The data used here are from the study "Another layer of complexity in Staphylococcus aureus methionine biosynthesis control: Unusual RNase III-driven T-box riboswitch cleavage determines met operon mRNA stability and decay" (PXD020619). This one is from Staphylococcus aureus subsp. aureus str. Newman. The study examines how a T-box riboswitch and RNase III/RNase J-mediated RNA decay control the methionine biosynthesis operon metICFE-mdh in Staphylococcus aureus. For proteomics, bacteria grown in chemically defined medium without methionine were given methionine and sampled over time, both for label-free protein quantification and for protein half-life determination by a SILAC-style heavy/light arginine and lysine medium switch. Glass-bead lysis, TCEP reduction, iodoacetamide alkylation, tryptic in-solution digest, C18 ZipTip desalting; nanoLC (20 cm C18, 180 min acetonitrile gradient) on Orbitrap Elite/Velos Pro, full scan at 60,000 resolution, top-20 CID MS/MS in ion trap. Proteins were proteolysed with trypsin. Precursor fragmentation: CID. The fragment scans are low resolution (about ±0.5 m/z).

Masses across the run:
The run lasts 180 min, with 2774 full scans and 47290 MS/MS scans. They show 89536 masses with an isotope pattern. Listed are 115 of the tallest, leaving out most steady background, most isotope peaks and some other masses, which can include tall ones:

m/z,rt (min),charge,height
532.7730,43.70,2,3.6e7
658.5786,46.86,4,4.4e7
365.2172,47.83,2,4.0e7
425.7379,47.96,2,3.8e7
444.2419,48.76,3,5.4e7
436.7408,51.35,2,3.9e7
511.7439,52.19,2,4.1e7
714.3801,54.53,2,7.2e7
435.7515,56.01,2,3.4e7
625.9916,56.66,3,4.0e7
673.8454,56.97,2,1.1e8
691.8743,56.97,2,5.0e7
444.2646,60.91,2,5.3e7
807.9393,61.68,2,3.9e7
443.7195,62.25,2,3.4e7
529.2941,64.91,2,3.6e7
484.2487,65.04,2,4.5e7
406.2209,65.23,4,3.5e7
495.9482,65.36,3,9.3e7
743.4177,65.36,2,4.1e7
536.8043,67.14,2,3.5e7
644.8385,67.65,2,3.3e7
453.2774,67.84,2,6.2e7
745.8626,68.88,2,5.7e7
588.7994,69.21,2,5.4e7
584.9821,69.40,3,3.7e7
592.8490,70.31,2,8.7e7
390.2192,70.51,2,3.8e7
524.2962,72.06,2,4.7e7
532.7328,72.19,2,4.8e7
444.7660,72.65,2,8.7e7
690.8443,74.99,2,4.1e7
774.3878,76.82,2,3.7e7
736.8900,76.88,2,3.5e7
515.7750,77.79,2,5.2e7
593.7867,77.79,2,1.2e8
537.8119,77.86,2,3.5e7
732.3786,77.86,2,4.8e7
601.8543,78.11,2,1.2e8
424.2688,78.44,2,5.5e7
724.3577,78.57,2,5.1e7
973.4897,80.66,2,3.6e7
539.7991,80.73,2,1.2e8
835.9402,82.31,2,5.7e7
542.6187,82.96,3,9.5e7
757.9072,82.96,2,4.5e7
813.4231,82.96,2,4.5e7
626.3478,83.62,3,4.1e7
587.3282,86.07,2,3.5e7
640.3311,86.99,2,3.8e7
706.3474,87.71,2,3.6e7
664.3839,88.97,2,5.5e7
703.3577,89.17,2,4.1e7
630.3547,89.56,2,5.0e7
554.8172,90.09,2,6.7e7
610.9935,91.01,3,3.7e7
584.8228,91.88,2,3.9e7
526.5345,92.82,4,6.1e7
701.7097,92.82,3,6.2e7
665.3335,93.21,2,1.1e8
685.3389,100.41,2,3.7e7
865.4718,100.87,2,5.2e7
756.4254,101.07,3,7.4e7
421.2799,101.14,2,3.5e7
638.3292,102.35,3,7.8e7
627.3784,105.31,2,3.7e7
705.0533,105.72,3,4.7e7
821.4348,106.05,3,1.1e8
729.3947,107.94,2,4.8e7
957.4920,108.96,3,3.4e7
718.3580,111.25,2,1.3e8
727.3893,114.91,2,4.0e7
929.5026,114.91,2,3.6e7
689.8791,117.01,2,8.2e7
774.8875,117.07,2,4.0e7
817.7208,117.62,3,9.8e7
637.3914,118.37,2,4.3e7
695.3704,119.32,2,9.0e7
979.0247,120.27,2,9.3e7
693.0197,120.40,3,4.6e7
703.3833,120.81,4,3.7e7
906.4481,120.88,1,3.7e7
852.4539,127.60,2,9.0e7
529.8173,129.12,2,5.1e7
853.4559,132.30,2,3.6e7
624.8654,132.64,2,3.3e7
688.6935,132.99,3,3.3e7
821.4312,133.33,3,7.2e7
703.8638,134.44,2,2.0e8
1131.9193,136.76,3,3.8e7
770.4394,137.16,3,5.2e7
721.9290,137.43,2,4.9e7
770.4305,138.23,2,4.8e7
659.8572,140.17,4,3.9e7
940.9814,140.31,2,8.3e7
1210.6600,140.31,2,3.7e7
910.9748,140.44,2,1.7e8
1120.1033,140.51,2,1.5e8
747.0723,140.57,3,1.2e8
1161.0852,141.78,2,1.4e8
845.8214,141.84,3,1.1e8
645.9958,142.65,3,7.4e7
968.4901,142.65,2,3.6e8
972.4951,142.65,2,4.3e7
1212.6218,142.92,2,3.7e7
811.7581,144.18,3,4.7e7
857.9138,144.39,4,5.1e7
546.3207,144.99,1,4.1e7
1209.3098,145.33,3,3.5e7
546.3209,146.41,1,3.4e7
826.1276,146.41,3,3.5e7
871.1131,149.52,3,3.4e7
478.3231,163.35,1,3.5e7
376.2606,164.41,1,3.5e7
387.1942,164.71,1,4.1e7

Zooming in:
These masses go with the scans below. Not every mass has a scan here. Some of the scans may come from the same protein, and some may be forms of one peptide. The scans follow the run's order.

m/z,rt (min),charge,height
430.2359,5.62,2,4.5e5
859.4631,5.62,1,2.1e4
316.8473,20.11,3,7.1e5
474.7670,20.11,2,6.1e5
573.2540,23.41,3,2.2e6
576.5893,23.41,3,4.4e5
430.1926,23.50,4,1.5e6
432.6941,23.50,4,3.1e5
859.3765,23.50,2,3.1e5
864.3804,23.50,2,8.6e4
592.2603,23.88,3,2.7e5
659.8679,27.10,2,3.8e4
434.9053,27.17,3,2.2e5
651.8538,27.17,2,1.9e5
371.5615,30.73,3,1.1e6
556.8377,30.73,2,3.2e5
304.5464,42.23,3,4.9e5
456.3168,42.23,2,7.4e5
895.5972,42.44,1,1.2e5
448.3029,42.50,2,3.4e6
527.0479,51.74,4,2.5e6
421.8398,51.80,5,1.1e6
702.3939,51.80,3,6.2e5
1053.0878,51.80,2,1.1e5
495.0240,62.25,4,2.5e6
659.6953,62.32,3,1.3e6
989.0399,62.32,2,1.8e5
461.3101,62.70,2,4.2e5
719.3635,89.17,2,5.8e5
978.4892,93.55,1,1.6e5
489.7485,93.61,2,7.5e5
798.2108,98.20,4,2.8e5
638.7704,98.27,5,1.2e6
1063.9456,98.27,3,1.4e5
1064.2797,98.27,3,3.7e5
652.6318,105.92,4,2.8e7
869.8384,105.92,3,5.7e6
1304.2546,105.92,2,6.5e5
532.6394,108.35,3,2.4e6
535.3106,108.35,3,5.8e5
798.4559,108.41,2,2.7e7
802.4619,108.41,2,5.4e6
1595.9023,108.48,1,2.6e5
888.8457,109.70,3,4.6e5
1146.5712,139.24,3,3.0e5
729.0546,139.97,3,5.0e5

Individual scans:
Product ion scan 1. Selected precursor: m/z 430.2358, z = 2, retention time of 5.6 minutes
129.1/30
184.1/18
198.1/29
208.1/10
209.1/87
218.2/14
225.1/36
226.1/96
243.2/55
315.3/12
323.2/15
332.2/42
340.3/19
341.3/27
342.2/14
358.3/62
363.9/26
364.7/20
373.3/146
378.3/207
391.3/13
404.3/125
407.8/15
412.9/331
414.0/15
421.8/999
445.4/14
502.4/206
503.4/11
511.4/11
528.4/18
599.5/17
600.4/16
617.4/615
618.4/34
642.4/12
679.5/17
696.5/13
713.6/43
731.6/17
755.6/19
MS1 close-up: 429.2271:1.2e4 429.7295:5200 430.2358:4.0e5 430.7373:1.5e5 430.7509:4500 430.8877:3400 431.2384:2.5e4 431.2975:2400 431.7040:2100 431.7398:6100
Peptide call: NKDGINAK
Certainty: high
Source protein: Large ribosomal subunit protein uL2 (rplB, A6QJ89)
Ions assigned:
129.1,y1-H2O
225.1,b2-H2O
226.1,b2-NH3
243.2,b2
332.2,y3
341.3,b3-NH3
358.3,b3
373.3,y7 2+
502.4,y5
503.4,y5 iso1
617.4,y6
618.4,y6 iso1
713.6,b7

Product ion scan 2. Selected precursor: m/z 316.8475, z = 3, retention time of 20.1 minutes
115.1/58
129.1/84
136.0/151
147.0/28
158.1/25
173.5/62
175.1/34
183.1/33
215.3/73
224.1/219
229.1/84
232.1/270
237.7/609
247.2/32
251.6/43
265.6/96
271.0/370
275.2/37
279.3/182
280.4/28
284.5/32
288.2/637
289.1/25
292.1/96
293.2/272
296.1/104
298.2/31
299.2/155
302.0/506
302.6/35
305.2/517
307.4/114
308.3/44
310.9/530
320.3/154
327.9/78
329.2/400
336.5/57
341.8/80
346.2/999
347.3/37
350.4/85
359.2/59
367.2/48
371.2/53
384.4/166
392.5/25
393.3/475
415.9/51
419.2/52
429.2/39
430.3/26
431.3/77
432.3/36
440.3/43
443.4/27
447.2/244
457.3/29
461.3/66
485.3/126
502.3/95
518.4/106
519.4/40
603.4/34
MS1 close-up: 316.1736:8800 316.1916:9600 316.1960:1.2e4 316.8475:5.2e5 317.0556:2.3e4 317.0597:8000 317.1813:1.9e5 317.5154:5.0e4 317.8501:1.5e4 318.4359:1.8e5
Peptide call: YKPITNGR
Certainty: high
Source protein: Large ribosomal subunit protein uL2 (rplB, A6QJ89)
Ions assigned:
136.0,imm. Y
158.1,y1-NH3
175.1,y1
224.1,y4 2+
232.1,y2
275.2,b2-NH3
292.1,b2
293.2,b5-H2O 2+
302.0,b5 2+
310.9,precursor-H2O 3+
320.3,y6-H2O 2+
329.2,y6 2+
346.2,y3
350.4,b6-H2O 2+
359.2,b6 2+
371.2,b3-H2O
393.3,y7 2+
447.2,y4
485.3,b4-NH3
502.3,b4
603.4,b5

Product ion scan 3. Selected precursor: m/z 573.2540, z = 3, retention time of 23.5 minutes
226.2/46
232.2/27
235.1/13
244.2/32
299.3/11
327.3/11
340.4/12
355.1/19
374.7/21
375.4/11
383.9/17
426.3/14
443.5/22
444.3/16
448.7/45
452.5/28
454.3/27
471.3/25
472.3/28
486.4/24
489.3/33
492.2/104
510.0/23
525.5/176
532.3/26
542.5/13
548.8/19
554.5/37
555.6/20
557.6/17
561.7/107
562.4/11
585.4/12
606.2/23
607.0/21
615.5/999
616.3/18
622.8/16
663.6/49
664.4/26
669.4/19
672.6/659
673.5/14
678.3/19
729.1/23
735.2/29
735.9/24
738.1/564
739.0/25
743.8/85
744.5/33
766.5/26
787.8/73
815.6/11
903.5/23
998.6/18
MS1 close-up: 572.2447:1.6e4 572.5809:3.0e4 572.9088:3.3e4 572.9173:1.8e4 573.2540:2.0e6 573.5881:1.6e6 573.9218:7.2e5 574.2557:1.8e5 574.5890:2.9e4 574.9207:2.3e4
Peptide call: GSVMNPNDHPHGGGEGR
Certainty: high
Source protein: Large ribosomal subunit protein uL2 (rplB, A6QJ89)
Ions assigned:
226.2,b3-H2O
232.2,y2
244.2,b3
374.7,y8-H2O 2+
452.5,y9 2+
471.3,b5-H2O
472.3,b5-NH3
489.3,b5
492.2,y14 3+
510.0,y10 2+
525.5,b10 2+
532.3,y6
615.5,y12 2+
672.6,y13 2+
738.1,y14 2+
743.8,b15 2+
766.5,y8
903.5,y9

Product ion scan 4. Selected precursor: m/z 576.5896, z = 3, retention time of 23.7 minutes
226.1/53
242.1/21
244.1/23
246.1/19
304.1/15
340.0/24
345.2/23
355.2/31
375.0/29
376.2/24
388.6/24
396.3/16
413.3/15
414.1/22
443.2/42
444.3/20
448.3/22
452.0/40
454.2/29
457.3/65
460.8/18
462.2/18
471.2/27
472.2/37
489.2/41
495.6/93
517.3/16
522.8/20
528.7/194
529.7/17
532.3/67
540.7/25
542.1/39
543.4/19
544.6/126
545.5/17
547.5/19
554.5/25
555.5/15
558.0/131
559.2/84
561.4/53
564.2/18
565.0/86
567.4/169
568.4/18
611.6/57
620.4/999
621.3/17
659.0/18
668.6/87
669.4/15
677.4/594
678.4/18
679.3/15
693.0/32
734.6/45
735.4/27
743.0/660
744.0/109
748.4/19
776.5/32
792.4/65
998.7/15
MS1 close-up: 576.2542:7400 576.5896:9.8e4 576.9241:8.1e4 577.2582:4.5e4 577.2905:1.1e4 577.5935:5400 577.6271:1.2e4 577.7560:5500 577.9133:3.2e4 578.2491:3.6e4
Relative to scan 3, this peptide measures about 10.01 Da heavier. The peaks in common include scan 3's b3 and b5. Moved by the same mass, divided by the ion's charge: scan 3's y2 to 242.1, y8 to 776.5, y9 2+ to 457.3, y12 2+ to 620.4, y13 2+ to 677.4.
Peptide call: GSVMNPNDHPHGGGEGR(+10.01)
Certainty: high
Source protein: Large ribosomal subunit protein uL2 (rplB, A6QJ89)
Ions assigned:
226.1,b3-H2O
242.1,y2
244.1,b3
375.0,b4
388.6,y8 2+
457.3,y9 2+
471.2,b5-H2O
472.2,b5-NH3
489.2,b5
495.6,y14 3+
528.7,y15 3+
558.0,y16 3+ or a6
620.4,y12 2+
668.6,y13-H2O 2+ or y13-NH3 2+
677.4,y13 2+
743.0,y14 2+
776.5,y8
792.4,y15 2+

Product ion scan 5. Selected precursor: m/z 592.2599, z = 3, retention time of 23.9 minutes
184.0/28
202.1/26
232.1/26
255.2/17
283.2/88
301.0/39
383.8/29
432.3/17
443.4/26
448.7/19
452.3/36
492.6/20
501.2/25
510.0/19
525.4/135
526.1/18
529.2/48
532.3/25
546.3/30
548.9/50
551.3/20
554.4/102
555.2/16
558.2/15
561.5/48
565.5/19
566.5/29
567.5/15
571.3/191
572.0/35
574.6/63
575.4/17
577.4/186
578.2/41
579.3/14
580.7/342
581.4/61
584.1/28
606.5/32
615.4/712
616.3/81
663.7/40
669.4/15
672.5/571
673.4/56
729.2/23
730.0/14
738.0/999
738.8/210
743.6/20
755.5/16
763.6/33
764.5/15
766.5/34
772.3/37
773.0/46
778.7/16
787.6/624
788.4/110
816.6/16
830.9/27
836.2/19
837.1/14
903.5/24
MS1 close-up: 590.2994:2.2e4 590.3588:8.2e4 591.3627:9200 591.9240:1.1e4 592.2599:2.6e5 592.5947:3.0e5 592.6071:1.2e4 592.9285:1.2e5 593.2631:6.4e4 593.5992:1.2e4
Relative to scan 3, the neutral mass is about 57.02 Da heavier. Shared peaks include scan 3's y2, y6, y8, y9, y9 2+, y12 2+, y13 2+ and y14 2+. Moved by the same mass, divided by the ion's charge: scan 3's b5 to 546.3, b15 2+ to 772.3.
Peptide call: (+57.02)-GSVMNPNDHPHGGGEGR
Certainty: medium
Source protein: Large ribosomal subunit protein uL2 (rplB, A6QJ89), if the peptide is right
Ions assigned:
184.0,b2-H2O
202.1,b2
232.1,y2
283.2,b3-H2O
383.8,y8 2+
452.3,y9 2+
525.4,y15 3+
529.2,b5-NH3
532.3,y6
546.3,b5
615.4,y12 2+
672.5,y13 2+
738.0,y14 2+
766.5,y8
772.3,b15 2+
787.6,y15 2+
830.9,y16 2+
903.5,y9

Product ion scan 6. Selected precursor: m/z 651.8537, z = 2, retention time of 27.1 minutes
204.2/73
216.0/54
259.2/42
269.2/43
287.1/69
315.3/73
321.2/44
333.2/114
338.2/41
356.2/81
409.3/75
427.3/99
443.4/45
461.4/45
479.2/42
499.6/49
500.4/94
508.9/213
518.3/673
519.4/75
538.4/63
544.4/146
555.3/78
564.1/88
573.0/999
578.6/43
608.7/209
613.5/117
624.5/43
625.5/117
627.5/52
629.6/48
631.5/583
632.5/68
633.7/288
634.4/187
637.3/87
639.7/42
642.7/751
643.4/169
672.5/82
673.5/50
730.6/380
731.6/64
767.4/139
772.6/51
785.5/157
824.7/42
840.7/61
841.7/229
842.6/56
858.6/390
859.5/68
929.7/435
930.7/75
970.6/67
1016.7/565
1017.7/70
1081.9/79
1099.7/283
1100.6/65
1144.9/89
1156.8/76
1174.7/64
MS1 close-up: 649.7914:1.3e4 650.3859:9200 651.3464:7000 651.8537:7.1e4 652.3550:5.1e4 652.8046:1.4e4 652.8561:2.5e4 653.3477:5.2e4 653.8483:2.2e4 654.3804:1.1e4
Peptide call: SAGASAQVLGKEGK
Certainty: high
Source protein: Large ribosomal subunit protein uL2 (rplB, A6QJ89)
Ions assigned:
204.2,y2
259.2,a4
269.2,b4-H2O
287.1,b4
315.3,y3-H2O
333.2,y3
356.2,b5-H2O
427.3,b6-H2O
443.4,y4-H2O
461.4,y4
500.4,y5-H2O
508.9,y10 2+
518.3,y5
519.4,y5 iso1
544.4,y11 2+
555.3,b7-H2O
564.1,y12-H2O 2+
573.0,y12 2+
608.7,y13 2+
613.5,y6-H2O
631.5,y6
632.5,y6 iso1
642.7,precursor-H2O 2+
672.5,b8
730.6,y7
731.6,y7 iso1
767.4,b9-H2O
785.5,b9
840.7,y8-H2O
841.7,y8-NH3
858.6,y8
859.5,y8 iso1
929.7,y9
930.7,y9 iso1
970.6,b11
1016.7,y10
1017.7,y10 iso1
1099.7,b12
1100.6,b12 iso1
1144.9,y12
1156.8,b13

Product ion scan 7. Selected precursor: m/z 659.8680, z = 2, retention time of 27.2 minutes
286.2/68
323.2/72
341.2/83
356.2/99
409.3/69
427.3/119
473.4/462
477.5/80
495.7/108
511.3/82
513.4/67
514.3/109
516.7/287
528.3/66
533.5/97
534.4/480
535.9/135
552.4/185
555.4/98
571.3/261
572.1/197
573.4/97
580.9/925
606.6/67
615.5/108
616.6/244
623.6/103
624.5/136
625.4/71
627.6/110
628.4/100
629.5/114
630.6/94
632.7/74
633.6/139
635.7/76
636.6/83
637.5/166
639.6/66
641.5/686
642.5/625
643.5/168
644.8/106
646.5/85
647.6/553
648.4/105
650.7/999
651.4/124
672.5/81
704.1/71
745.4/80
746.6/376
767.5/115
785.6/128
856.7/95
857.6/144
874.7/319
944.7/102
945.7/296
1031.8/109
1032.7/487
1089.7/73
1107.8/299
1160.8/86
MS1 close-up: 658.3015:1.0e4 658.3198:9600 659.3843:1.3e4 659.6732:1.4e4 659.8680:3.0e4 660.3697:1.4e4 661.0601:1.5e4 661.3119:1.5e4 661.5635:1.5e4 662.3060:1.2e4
Against scan 6, this peptide measures about 16.03 Da heavier. The peaks in common include that scan's b8 and b9. Moved by the same mass: that scan's y4 to 477.5, y5 to 534.4, y6 to 647.6, y7 to 746.6, y8 to 874.7.
Peptide call: SAGASAQVLGK(+8.01)EGK(+8.01)
Certainty: high
Source protein: Large ribosomal subunit protein uL2 (rplB, A6QJ89)
Ions assigned:
323.2,y3-H2O
341.2,y3
427.3,b6-H2O
473.4,y9 2+
477.5,y4
534.4,y5
555.4,b7-H2O
573.4,b7
580.9,y12 2+
616.6,y13 2+
629.5,y6-H2O
647.6,y6
648.4,y6 iso1
650.7,precursor-H2O 2+
672.5,b8
746.6,y7
767.5,b9-H2O
785.6,b9
857.6,y8-NH3
874.7,y8
945.7,y9
1032.7,y10
1089.7,b12-H2O
1107.8,b12
1160.8,y12

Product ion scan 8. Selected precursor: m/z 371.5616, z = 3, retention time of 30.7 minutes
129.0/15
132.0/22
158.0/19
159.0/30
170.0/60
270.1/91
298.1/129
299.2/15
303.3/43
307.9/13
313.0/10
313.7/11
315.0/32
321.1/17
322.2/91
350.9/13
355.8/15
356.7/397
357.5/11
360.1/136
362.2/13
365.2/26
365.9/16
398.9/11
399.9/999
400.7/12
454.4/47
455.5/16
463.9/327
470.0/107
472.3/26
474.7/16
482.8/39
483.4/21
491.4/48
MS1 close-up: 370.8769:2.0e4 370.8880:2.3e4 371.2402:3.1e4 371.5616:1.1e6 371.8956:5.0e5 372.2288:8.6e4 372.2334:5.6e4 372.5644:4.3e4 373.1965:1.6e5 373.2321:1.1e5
Peptide call: WKGIRPTVR
Certainty: high
Source protein: Large ribosomal subunit protein uL2 (rplB, A6QJ89)
Ions assigned:
298.1,b2-NH3
399.9,y7 2+
463.9,y8 2+
470.0,b8 2+
472.3,y4

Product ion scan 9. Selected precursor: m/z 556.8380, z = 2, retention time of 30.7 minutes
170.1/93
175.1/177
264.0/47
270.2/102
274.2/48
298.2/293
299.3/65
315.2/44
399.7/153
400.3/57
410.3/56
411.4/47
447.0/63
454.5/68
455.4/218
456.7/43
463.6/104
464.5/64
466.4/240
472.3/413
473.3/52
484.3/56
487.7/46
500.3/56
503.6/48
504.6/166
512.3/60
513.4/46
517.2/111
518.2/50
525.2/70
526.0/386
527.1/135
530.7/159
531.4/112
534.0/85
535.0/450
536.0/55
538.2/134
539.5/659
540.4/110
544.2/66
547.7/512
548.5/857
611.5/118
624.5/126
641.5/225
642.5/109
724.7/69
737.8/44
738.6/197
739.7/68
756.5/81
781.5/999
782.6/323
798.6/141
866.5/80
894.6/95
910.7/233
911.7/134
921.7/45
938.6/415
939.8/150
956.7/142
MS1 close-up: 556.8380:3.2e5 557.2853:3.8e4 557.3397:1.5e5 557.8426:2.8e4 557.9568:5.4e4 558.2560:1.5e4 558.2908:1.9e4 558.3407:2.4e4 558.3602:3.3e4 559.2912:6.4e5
Peptide call: WKGIRPTVR
Certainty: high
Source protein: Large ribosomal subunit protein uL2 (rplB, A6QJ89)
Ions assigned:
175.1,y1
274.2,y2
298.2,b2-NH3
315.2,b2
399.7,y7 2+
454.5,y4-H2O
472.3,y4
473.3,y4 iso1
547.7,precursor-H2O 2+
624.5,b5-NH3
641.5,b5
642.5,b5 iso1
738.6,b6
739.7,b6 iso1
781.5,y7-NH3
782.6,y7-NH3 iso1
798.6,y7
910.7,a8
921.7,b8-NH3
938.6,b8
939.8,b8 iso1

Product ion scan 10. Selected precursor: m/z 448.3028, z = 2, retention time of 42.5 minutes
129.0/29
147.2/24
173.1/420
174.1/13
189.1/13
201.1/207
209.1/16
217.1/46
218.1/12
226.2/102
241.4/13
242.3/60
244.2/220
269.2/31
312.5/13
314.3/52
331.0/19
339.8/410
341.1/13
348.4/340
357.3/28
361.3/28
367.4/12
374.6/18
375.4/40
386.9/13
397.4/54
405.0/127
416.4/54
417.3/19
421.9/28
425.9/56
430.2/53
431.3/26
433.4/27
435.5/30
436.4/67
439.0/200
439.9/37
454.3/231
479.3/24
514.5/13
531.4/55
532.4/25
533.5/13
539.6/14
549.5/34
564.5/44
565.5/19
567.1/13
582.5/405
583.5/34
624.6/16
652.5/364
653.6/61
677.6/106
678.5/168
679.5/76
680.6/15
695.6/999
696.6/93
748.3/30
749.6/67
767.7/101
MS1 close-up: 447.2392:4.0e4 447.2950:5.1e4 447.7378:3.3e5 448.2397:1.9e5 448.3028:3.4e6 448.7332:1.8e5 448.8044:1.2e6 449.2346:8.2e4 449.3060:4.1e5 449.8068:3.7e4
Peptide call: SLLKPLPK
Certainty: high
Source protein: Large ribosomal subunit protein uL2 (rplB, A6QJ89)
Ions assigned:
147.2,y1
173.1,a2
201.1,b2
226.2,y2-H2O
244.2,y2
314.3,b3
348.4,y6 2+
357.3,y3
405.0,y7 2+
436.4,y4-H2O
454.3,y4
564.5,y5-H2O
565.5,y5-H2O iso1
582.5,y5
583.5,y5 iso1
652.5,b6
653.6,b6 iso1
678.5,y6-NH3
679.5,y6-NH3 iso1
695.6,y6
696.6,y6 iso1
749.6,b7

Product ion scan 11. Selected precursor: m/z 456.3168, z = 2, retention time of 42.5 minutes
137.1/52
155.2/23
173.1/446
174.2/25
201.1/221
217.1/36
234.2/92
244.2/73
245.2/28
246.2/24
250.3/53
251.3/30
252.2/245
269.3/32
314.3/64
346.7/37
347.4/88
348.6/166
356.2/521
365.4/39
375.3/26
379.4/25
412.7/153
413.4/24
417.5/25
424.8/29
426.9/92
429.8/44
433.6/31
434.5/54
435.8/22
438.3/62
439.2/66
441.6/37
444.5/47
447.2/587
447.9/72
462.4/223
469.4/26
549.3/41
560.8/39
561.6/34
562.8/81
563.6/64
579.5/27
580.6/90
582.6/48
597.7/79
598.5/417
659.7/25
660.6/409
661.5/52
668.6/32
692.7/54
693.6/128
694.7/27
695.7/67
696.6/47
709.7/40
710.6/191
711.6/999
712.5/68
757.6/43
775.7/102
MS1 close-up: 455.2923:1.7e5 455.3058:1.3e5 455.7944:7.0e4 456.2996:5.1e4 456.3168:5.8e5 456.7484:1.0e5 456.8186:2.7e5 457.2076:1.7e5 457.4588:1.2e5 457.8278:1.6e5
Compared with scan 10, the neutral mass is about 16.03 Da heavier. Recurring here: scan 10's b2 and b3. Shifted by that mass, divided by the ion's charge: scan 10's y5 to 598.5, y6 to 711.6, y6 2+ to 356.2.
Peptide call: SLLK(+8.01)PLPK(+8.01)
Certainty: high
Source protein: Large ribosomal subunit protein uL2 (rplB, A6QJ89)
Ions assigned:
155.2,y1
173.1,a2
201.1,b2
234.2,y2-H2O
252.2,y2
314.3,b3
347.4,y3-H2O
356.2,y6 2+
365.4,y3
447.2,precursor-H2O 2+
462.4,y4
598.5,y5
660.6,b6
661.5,b6 iso1
693.6,y6-H2O
694.7,y6-H2O iso1
711.6,y6
712.5,y6 iso1
757.6,b7

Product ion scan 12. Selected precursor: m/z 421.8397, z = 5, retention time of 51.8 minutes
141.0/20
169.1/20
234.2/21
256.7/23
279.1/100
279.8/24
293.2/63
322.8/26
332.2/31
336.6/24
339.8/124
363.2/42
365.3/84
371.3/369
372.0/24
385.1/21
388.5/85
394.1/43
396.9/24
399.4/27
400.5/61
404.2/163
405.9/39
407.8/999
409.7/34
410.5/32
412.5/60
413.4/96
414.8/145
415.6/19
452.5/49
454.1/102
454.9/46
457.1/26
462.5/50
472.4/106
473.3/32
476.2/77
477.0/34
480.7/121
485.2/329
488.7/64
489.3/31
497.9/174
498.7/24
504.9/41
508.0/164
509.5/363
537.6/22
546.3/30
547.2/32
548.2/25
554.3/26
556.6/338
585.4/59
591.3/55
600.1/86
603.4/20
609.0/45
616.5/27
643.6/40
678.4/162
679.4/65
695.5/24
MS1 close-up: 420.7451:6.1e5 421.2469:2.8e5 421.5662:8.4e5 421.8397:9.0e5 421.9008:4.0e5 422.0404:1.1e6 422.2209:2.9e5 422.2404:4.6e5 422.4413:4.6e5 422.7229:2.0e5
Peptide call: APIGRPSPMSPWGKPTLGKK
Certainty: high
Source protein: Large ribosomal subunit protein uL2 (rplB, A6QJ89)
Ions assigned:
169.1,b2
332.2,y3
371.3,y10 3+
414.8,y8 2+
454.1,b9 2+
497.9,b10 2+
508.0,y9 2+
556.6,y10 2+
600.1,y11 2+

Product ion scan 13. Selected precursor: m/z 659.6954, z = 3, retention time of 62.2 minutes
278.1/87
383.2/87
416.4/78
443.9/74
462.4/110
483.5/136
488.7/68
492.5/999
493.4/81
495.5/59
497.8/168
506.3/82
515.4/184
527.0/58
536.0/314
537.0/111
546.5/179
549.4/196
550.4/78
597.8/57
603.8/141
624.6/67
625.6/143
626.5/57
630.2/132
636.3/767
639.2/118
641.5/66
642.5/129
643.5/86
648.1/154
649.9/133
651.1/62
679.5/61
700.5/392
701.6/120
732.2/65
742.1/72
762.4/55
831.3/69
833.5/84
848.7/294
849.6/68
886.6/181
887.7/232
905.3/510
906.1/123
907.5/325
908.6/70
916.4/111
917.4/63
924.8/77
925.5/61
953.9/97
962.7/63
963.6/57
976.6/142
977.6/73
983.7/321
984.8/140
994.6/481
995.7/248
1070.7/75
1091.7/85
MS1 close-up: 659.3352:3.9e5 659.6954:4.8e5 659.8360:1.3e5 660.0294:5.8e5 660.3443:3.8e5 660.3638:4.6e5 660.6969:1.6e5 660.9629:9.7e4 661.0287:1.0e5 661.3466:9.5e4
Relative to scan 12, the neutral mass is about 128.10 Da lighter. Shared peaks include scan 12's b10 2+. Shifted by that mass, divided by the ion's charge: that scan's y9 2+ to 443.9 (y8 2+ here), y10 2+ to 492.5 (y9 2+ here), y11 2+ to 536.0 (y10 2+ here).
Peptide call: APIGRPSPMSPWGKPTLGK
Certainty: high
Source protein: Large ribosomal subunit protein uL2 (rplB, A6QJ89)
Ions assigned:
443.9,y8 2+
483.5,y9-H2O 2+
492.5,y9 2+
495.5,b5
497.8,b10 2+
515.4,y5
527.0,y10-H2O 2+
536.0,y10 2+
546.5,b11 2+
603.8,y17 3+
636.3,y18 3+
643.5,y6
649.9,y12 2+
679.5,b7
700.5,y7
701.6,y7 iso1
732.2,b14 2+
742.1,y14 2+
831.3,b16 2+
848.7,y16 2+
886.6,y8
887.7,b17 2+
905.3,y17 2+
907.5,b9
908.6,b9 iso1
916.4,b18 2+
953.9,y18 2+
983.7,y9
984.8,y9 iso1
994.6,b10
995.7,b10 iso1
1070.7,y10
1091.7,b11

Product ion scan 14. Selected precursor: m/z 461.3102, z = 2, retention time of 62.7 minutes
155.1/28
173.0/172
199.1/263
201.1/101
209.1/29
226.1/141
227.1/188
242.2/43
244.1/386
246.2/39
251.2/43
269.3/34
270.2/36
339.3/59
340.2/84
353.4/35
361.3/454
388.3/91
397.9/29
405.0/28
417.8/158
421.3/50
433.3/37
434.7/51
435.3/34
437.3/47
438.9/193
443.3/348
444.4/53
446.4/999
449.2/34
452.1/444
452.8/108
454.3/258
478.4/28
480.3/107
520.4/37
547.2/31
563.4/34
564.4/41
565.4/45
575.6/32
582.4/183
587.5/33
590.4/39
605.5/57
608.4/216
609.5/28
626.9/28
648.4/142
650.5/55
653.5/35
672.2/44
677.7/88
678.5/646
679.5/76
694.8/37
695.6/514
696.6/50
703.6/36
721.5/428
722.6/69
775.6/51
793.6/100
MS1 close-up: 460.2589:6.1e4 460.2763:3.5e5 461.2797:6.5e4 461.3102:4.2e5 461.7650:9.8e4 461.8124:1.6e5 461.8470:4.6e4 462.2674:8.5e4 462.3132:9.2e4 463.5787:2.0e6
Peptide call: no peptide assigned

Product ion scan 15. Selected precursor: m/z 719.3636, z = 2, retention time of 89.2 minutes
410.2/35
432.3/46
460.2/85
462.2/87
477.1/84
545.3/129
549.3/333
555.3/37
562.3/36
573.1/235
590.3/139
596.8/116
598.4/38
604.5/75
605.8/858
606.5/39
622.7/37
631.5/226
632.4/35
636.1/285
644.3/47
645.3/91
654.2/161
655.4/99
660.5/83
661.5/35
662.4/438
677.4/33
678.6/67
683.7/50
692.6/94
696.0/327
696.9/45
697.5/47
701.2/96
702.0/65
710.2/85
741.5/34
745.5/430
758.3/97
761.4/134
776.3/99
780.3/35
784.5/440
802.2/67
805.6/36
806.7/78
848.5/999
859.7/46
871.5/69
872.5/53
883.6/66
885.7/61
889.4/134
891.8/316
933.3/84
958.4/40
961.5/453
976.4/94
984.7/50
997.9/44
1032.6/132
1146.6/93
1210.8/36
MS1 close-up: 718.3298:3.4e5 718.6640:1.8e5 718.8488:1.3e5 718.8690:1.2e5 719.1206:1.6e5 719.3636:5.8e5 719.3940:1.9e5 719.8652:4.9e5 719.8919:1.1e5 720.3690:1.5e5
Peptide call: GAYNAISVLSDEAK
Certainty: high
Source protein: L-threonine dehydratase biosynthetic IlvA (ilvA, Q99SJ1)
Ions assigned:
460.2,b5-NH3
462.2,y4
477.1,b5
549.3,y5
562.3,a6
590.3,b6
644.3,y6-H2O
645.3,y6-NH3
662.4,y6
677.4,b7
710.2,precursor-H2O 2+
758.3,b8-H2O
761.4,y7
776.3,b8
848.5,y8
871.5,b9-H2O
889.4,b9
958.4,b10-H2O
961.5,y9
976.4,b10
1032.6,y10
1146.6,y11

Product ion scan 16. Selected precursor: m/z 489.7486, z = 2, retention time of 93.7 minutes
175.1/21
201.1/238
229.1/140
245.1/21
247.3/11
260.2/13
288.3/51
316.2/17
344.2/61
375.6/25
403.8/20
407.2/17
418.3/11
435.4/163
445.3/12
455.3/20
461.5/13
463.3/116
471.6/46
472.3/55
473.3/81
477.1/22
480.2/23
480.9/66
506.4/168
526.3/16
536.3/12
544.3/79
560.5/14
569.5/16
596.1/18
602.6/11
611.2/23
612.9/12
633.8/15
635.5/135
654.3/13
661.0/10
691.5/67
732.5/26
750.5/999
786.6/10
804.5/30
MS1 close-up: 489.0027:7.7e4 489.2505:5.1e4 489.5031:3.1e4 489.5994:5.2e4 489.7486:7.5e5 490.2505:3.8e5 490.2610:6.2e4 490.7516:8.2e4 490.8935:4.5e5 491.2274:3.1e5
Peptide call: DIDEAFLR
Certainty: high
Source protein: L-threonine dehydratase biosynthetic IlvA (ilvA, Q99SJ1)
Ions assigned:
175.1,y1
201.1,a2
229.1,b2
288.3,y2
344.2,b3
435.4,y3
473.3,b4
480.9,precursor-H2O 2+
506.4,y4
544.3,b5
635.5,y5
691.5,b6
732.5,y6-H2O
750.5,y6
804.5,b7

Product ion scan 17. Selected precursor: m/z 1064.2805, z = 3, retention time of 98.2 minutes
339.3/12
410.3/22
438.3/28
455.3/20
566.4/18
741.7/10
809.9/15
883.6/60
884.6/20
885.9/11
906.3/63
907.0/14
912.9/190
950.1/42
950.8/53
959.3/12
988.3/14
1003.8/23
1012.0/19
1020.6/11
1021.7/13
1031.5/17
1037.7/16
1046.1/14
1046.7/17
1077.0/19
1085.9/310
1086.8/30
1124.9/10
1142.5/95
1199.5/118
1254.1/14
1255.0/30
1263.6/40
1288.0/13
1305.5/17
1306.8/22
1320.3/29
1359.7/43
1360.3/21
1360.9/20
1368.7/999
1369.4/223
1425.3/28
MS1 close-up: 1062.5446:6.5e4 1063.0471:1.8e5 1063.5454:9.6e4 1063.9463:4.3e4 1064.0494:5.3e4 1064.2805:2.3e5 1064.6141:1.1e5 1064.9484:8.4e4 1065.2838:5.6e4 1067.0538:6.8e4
Peptide call: VGNALPLQNIPVGTVVHN(+0.98)IELKPGKGGQIAR
Certainty: medium
Source protein: Large ribosomal subunit protein uL2 (rplB, A6QJ89), if the peptide is right
Ions assigned:
438.3,b5-NH3
883.6,y9
884.6,y9 iso1
912.9,b18 2+ or y26 3+
1003.8,b10-NH3
1085.9,y21 2+
1142.5,y22 2+
1199.5,y23 2+ or b12-NH3
1263.6,y24 2+
1320.3,y25 2+
1359.7,y26-H2O 2+
1368.7,y26 2+
1425.3,y27 2+

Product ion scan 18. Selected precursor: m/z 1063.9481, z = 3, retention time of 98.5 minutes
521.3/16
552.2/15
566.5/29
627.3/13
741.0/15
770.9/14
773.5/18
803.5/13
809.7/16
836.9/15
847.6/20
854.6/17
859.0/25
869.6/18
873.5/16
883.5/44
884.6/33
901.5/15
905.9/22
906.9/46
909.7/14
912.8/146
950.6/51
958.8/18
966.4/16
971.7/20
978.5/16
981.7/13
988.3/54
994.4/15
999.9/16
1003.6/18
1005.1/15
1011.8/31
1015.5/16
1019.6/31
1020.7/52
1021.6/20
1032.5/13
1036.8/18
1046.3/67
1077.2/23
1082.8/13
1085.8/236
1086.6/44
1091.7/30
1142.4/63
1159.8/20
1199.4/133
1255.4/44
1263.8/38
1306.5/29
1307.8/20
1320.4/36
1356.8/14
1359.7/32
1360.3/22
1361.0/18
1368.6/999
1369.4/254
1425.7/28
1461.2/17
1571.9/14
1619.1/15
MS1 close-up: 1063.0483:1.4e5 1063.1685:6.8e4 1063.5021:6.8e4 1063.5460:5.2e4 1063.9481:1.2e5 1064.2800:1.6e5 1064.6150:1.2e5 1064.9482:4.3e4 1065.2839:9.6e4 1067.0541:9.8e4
Peptide call: VGNALPLQNIPVGTVVHNIELKPGKGGQIAR
Certainty: fairly high
Source protein: Large ribosomal subunit protein uL2 (rplB, A6QJ89)
Ions assigned:
859.0,y16 2+
883.5,y9
912.8,b18 2+ or y26 3+
1011.8,y10
1020.7,b10
1021.6,b10 iso1
1085.8,y21 2+
1142.4,y22 2+
1199.4,y23 2+
1368.6,y26 2+

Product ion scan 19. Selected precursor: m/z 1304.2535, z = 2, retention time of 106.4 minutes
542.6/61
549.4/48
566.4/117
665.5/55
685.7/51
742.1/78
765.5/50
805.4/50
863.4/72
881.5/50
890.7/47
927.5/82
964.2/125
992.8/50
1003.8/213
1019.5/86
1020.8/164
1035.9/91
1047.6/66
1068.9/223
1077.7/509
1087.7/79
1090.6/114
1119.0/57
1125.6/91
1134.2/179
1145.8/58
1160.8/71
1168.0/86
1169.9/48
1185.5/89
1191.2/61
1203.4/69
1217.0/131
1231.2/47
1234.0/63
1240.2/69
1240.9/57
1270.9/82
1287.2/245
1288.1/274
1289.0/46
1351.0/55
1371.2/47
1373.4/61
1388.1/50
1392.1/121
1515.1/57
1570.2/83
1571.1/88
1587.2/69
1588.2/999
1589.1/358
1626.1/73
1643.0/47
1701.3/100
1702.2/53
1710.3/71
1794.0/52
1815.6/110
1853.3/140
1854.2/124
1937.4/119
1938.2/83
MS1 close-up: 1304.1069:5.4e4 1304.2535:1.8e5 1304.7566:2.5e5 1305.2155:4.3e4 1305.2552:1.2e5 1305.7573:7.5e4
Peptide call: VGNALPLQNIPVGTVVHNIELKPGK
Certainty: high
Source protein: Large ribosomal subunit protein uL2 (rplB, A6QJ89)
Ions assigned:
542.6,y5
665.5,b7
890.7,b9-NH3
992.8,a10
1003.8,b10-NH3
1020.8,b10
1035.9,y9
1090.6,b21 2+
1134.2,y21 2+
1217.0,b12
1234.0,y11
1392.1,y13
1570.2,y15-H2O
1571.1,y15-NH3
1588.2,y15
1589.1,y15 iso1
1701.3,y16
1702.2,y16 iso1
1710.3,b17
1937.4,b19

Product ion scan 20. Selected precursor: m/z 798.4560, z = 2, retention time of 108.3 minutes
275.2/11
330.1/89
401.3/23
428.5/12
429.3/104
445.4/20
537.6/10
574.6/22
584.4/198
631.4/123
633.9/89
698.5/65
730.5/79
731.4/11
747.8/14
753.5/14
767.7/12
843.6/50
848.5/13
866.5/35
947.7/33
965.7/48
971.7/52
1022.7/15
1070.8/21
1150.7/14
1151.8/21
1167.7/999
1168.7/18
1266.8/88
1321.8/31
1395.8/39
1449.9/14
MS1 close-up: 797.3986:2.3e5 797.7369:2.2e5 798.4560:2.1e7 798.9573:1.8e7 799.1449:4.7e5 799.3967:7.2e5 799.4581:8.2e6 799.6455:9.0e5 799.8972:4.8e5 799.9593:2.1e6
Peptide call: TVEVPVQLVGEAVGAK
Certainty: high
Source protein: Large ribosomal subunit protein bL25 (rplY, Q99WA2)
Ions assigned:
275.2,y3
330.1,b3
401.3,a4
429.3,b4
445.4,y5
574.6,y6
584.4,y12 2+
631.4,y7
633.9,y13 2+
698.5,y14 2+
730.5,y8
731.4,y8 iso1
753.5,b7
843.6,y9
848.5,b8-H2O
866.5,b8
947.7,b9-H2O
965.7,b9
971.7,y10
1022.7,b10
1070.8,y11
1151.8,b11
1167.7,y12
1168.7,y12 iso1
1266.8,y13
1321.8,b13
1395.8,y14
1449.9,b15

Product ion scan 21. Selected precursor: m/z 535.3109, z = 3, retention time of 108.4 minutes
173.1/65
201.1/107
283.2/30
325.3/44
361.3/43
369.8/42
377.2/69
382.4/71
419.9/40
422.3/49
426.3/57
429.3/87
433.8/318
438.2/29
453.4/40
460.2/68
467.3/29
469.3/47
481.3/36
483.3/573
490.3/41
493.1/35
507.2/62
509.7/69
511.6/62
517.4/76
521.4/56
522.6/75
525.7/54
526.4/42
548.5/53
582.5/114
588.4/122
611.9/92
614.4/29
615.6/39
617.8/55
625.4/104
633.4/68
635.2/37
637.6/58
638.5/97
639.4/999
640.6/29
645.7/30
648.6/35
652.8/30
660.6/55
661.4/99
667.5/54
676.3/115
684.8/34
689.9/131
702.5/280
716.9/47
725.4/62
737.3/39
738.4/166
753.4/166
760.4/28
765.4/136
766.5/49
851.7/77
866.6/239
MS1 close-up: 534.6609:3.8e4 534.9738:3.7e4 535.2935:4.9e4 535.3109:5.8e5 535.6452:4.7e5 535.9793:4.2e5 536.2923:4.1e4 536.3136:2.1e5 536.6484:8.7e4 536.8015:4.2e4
Relative to scan 20, this peptide measures about 8.01 Da heavier. The peaks in common include scan 20's b4, b7 and b8. Shifted by that mass: that scan's y3 to 283.2, y5 to 453.4, y6 to 582.5, y7 to 639.4, y8 to 738.4.
Peptide call: TVEVPVQLVGEAVGAK(+8.01)
Certainty: high
Source protein: Large ribosomal subunit protein bL25 (rplY, Q99WA2)
Ions assigned:
201.1,b2
283.2,y3
369.8,y8 2+
382.4,y4
426.3,y9 2+
429.3,b4
433.8,b8 2+
453.4,y5
483.3,b9 2+
490.3,y10 2+
526.4,b5
582.5,y6
588.4,y12 2+
611.9,b12 2+
625.4,b6
639.4,y7
640.6,y7 iso1
661.4,b13 2+
689.9,b14 2+
702.5,y14 2+
738.4,y8
753.4,b7
851.7,y9
866.6,b8

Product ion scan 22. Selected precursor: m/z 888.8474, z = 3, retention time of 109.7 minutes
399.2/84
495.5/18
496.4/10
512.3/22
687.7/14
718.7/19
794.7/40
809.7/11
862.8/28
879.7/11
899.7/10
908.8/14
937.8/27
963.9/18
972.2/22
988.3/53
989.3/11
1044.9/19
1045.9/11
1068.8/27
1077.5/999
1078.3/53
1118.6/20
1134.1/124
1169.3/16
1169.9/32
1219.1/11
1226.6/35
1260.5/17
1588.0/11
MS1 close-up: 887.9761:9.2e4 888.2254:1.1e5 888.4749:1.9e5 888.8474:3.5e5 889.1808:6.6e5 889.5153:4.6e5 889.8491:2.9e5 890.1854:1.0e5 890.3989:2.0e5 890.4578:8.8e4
Peptide call: (+57.02)-VGNALPLQNIPVGTVVHNIELKPGK
Certainty: low
Source protein: Large ribosomal subunit protein uL2 (rplB, A6QJ89), if the peptide is right
Ions assigned:
399.2,b4
512.3,b5
794.7,y15 2+
972.2,y18 2+
1077.5,y20 2+ or b10
1134.1,y21 2+
1226.6,y23 2+
1588.0,y15

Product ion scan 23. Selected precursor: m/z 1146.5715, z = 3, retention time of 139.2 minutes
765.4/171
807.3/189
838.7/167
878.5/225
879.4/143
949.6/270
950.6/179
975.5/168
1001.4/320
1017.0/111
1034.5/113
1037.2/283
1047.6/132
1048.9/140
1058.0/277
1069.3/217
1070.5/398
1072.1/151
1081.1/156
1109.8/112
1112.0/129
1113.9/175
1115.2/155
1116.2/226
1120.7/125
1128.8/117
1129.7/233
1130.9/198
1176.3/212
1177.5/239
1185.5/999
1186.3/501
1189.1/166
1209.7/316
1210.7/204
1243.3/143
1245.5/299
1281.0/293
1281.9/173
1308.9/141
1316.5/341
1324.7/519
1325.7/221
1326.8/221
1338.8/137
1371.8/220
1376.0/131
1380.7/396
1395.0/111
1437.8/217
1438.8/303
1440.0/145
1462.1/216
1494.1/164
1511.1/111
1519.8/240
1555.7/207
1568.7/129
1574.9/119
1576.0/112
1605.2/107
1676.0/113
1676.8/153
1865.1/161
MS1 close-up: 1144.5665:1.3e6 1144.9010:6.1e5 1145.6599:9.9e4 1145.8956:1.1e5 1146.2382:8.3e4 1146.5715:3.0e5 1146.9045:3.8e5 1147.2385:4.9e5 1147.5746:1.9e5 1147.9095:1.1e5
Peptide call: VMVADYQFDPLKNQITHIDFLAINMSEER
Certainty: fairly high
Source protein: Large ribosomal subunit protein bL25 (rplY, Q99WA2)
Ions assigned:
765.4,y6
807.3,b7
838.7,y14 2+
878.5,y7
879.4,y7 iso1
949.6,y8
950.6,y8 iso1
1001.4,b17 2+
1115.2,b19 2+
1176.3,y20-H2O 2+
1185.5,y20 2+
1209.7,y10
1210.7,y10 iso1
1245.5,b21 2+
1281.0,b22 2+
1316.5,y22 2+
1324.7,y11
1325.7,y11 iso1
1380.7,y23 2+
1437.8,y12
1462.1,y24 2+
1574.9,y13
1576.0,y13 iso1
1676.0,y14

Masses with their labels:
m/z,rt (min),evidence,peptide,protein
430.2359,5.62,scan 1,NKDGINAK,rplB
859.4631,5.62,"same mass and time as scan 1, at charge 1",NKDGINAK,rplB
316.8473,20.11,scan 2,YKPITNGR,rplB
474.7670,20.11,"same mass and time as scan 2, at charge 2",YKPITNGR,rplB
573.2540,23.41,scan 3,GSVMNPNDHPHGGGEGR,rplB
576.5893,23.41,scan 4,GSVMNPNDHPHGGGEGR(+10.01),rplB
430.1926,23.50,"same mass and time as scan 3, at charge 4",GSVMNPNDHPHGGGEGR,rplB
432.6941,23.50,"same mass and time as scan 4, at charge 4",GSVMNPNDHPHGGGEGR(+10.01),rplB
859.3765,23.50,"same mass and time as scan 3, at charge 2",GSVMNPNDHPHGGGEGR,rplB
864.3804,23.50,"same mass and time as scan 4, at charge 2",GSVMNPNDHPHGGGEGR(+10.01),rplB
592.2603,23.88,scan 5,(+57.02)-GSVMNPNDHPHGGGEGR (uncertain),"rplB, if the peptide is right"
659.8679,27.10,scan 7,SAGASAQVLGK(+8.01)EGK(+8.01),rplB
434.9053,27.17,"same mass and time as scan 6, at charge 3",SAGASAQVLGKEGK,rplB
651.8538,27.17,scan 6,SAGASAQVLGKEGK,rplB
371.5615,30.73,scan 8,WKGIRPTVR,rplB
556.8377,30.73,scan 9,WKGIRPTVR,rplB
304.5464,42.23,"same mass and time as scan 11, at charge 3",SLLK(+8.01)PLPK(+8.01),rplB
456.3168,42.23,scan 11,SLLK(+8.01)PLPK(+8.01),rplB
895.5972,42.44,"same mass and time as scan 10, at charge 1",SLLKPLPK,rplB
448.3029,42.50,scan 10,SLLKPLPK,rplB
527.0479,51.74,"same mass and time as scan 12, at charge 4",APIGRPSPMSPWGKPTLGKK,rplB
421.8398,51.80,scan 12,APIGRPSPMSPWGKPTLGKK,rplB
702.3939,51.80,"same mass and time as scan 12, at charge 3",APIGRPSPMSPWGKPTLGKK,rplB
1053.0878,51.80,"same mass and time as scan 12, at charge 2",APIGRPSPMSPWGKPTLGKK,rplB
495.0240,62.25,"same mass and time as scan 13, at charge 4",APIGRPSPMSPWGKPTLGK,rplB
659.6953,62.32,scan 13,APIGRPSPMSPWGKPTLGK,rplB
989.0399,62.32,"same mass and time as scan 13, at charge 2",APIGRPSPMSPWGKPTLGK,rplB
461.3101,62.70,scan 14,unknown,-
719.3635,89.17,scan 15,GAYNAISVLSDEAK,ilvA
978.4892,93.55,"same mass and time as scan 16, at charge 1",DIDEAFLR,ilvA
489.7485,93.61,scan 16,DIDEAFLR,ilvA
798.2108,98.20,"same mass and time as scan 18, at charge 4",VGNALPLQNIPVGTVVHNIELKPGKGGQIAR,rplB
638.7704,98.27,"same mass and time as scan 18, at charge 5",VGNALPLQNIPVGTVVHNIELKPGKGGQIAR,rplB
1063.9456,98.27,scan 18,VGNALPLQNIPVGTVVHNIELKPGKGGQIAR,rplB
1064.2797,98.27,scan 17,VGNALPLQNIPVGTVVHN(+0.98)IELKPGKGGQIAR (uncertain),"rplB, if the peptide is right"
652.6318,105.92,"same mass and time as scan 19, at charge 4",VGNALPLQNIPVGTVVHNIELKPGK,rplB
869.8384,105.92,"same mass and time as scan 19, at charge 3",VGNALPLQNIPVGTVVHNIELKPGK,rplB
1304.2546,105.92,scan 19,VGNALPLQNIPVGTVVHNIELKPGK,rplB
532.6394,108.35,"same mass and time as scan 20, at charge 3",TVEVPVQLVGEAVGAK,rplY
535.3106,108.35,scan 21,TVEVPVQLVGEAVGAK(+8.01),rplY
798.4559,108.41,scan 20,TVEVPVQLVGEAVGAK,rplY
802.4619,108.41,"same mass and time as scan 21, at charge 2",TVEVPVQLVGEAVGAK(+8.01),rplY
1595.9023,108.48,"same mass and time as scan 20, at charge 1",TVEVPVQLVGEAVGAK,rplY
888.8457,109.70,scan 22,(+57.02)-VGNALPLQNIPVGTVVHNIELKPGK (only a guess),"rplB, if the peptide is right"
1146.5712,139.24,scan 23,VMVADYQFDPLKNQITHIDFLAINMSEER,rplY
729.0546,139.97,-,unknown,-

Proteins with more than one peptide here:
- Scans 1, 2, 3, 4, 6, 7, 8, 9, 10, 11, 12, 13, 18 and 19: 10 peptides of Large ribosomal subunit protein uL2 (rplB, A6QJ89). These scans cover residues 6-13, 32-39, 70-77, 126-170 and 213-258 of its 277 residues. Scans 5, 17 and 22 may belong here too.
- Scans 15 and 16: 2 peptides of L-threonine dehydratase biosynthetic IlvA (ilvA, Q99SJ1). These scans cover residues 11-18 and 59-72 of its 422 residues.
- Scans 20, 21 and 23: 2 peptides of Large ribosomal subunit protein bL25 (rplY, Q99WA2). These scans cover residues 72-116 of its 217 residues.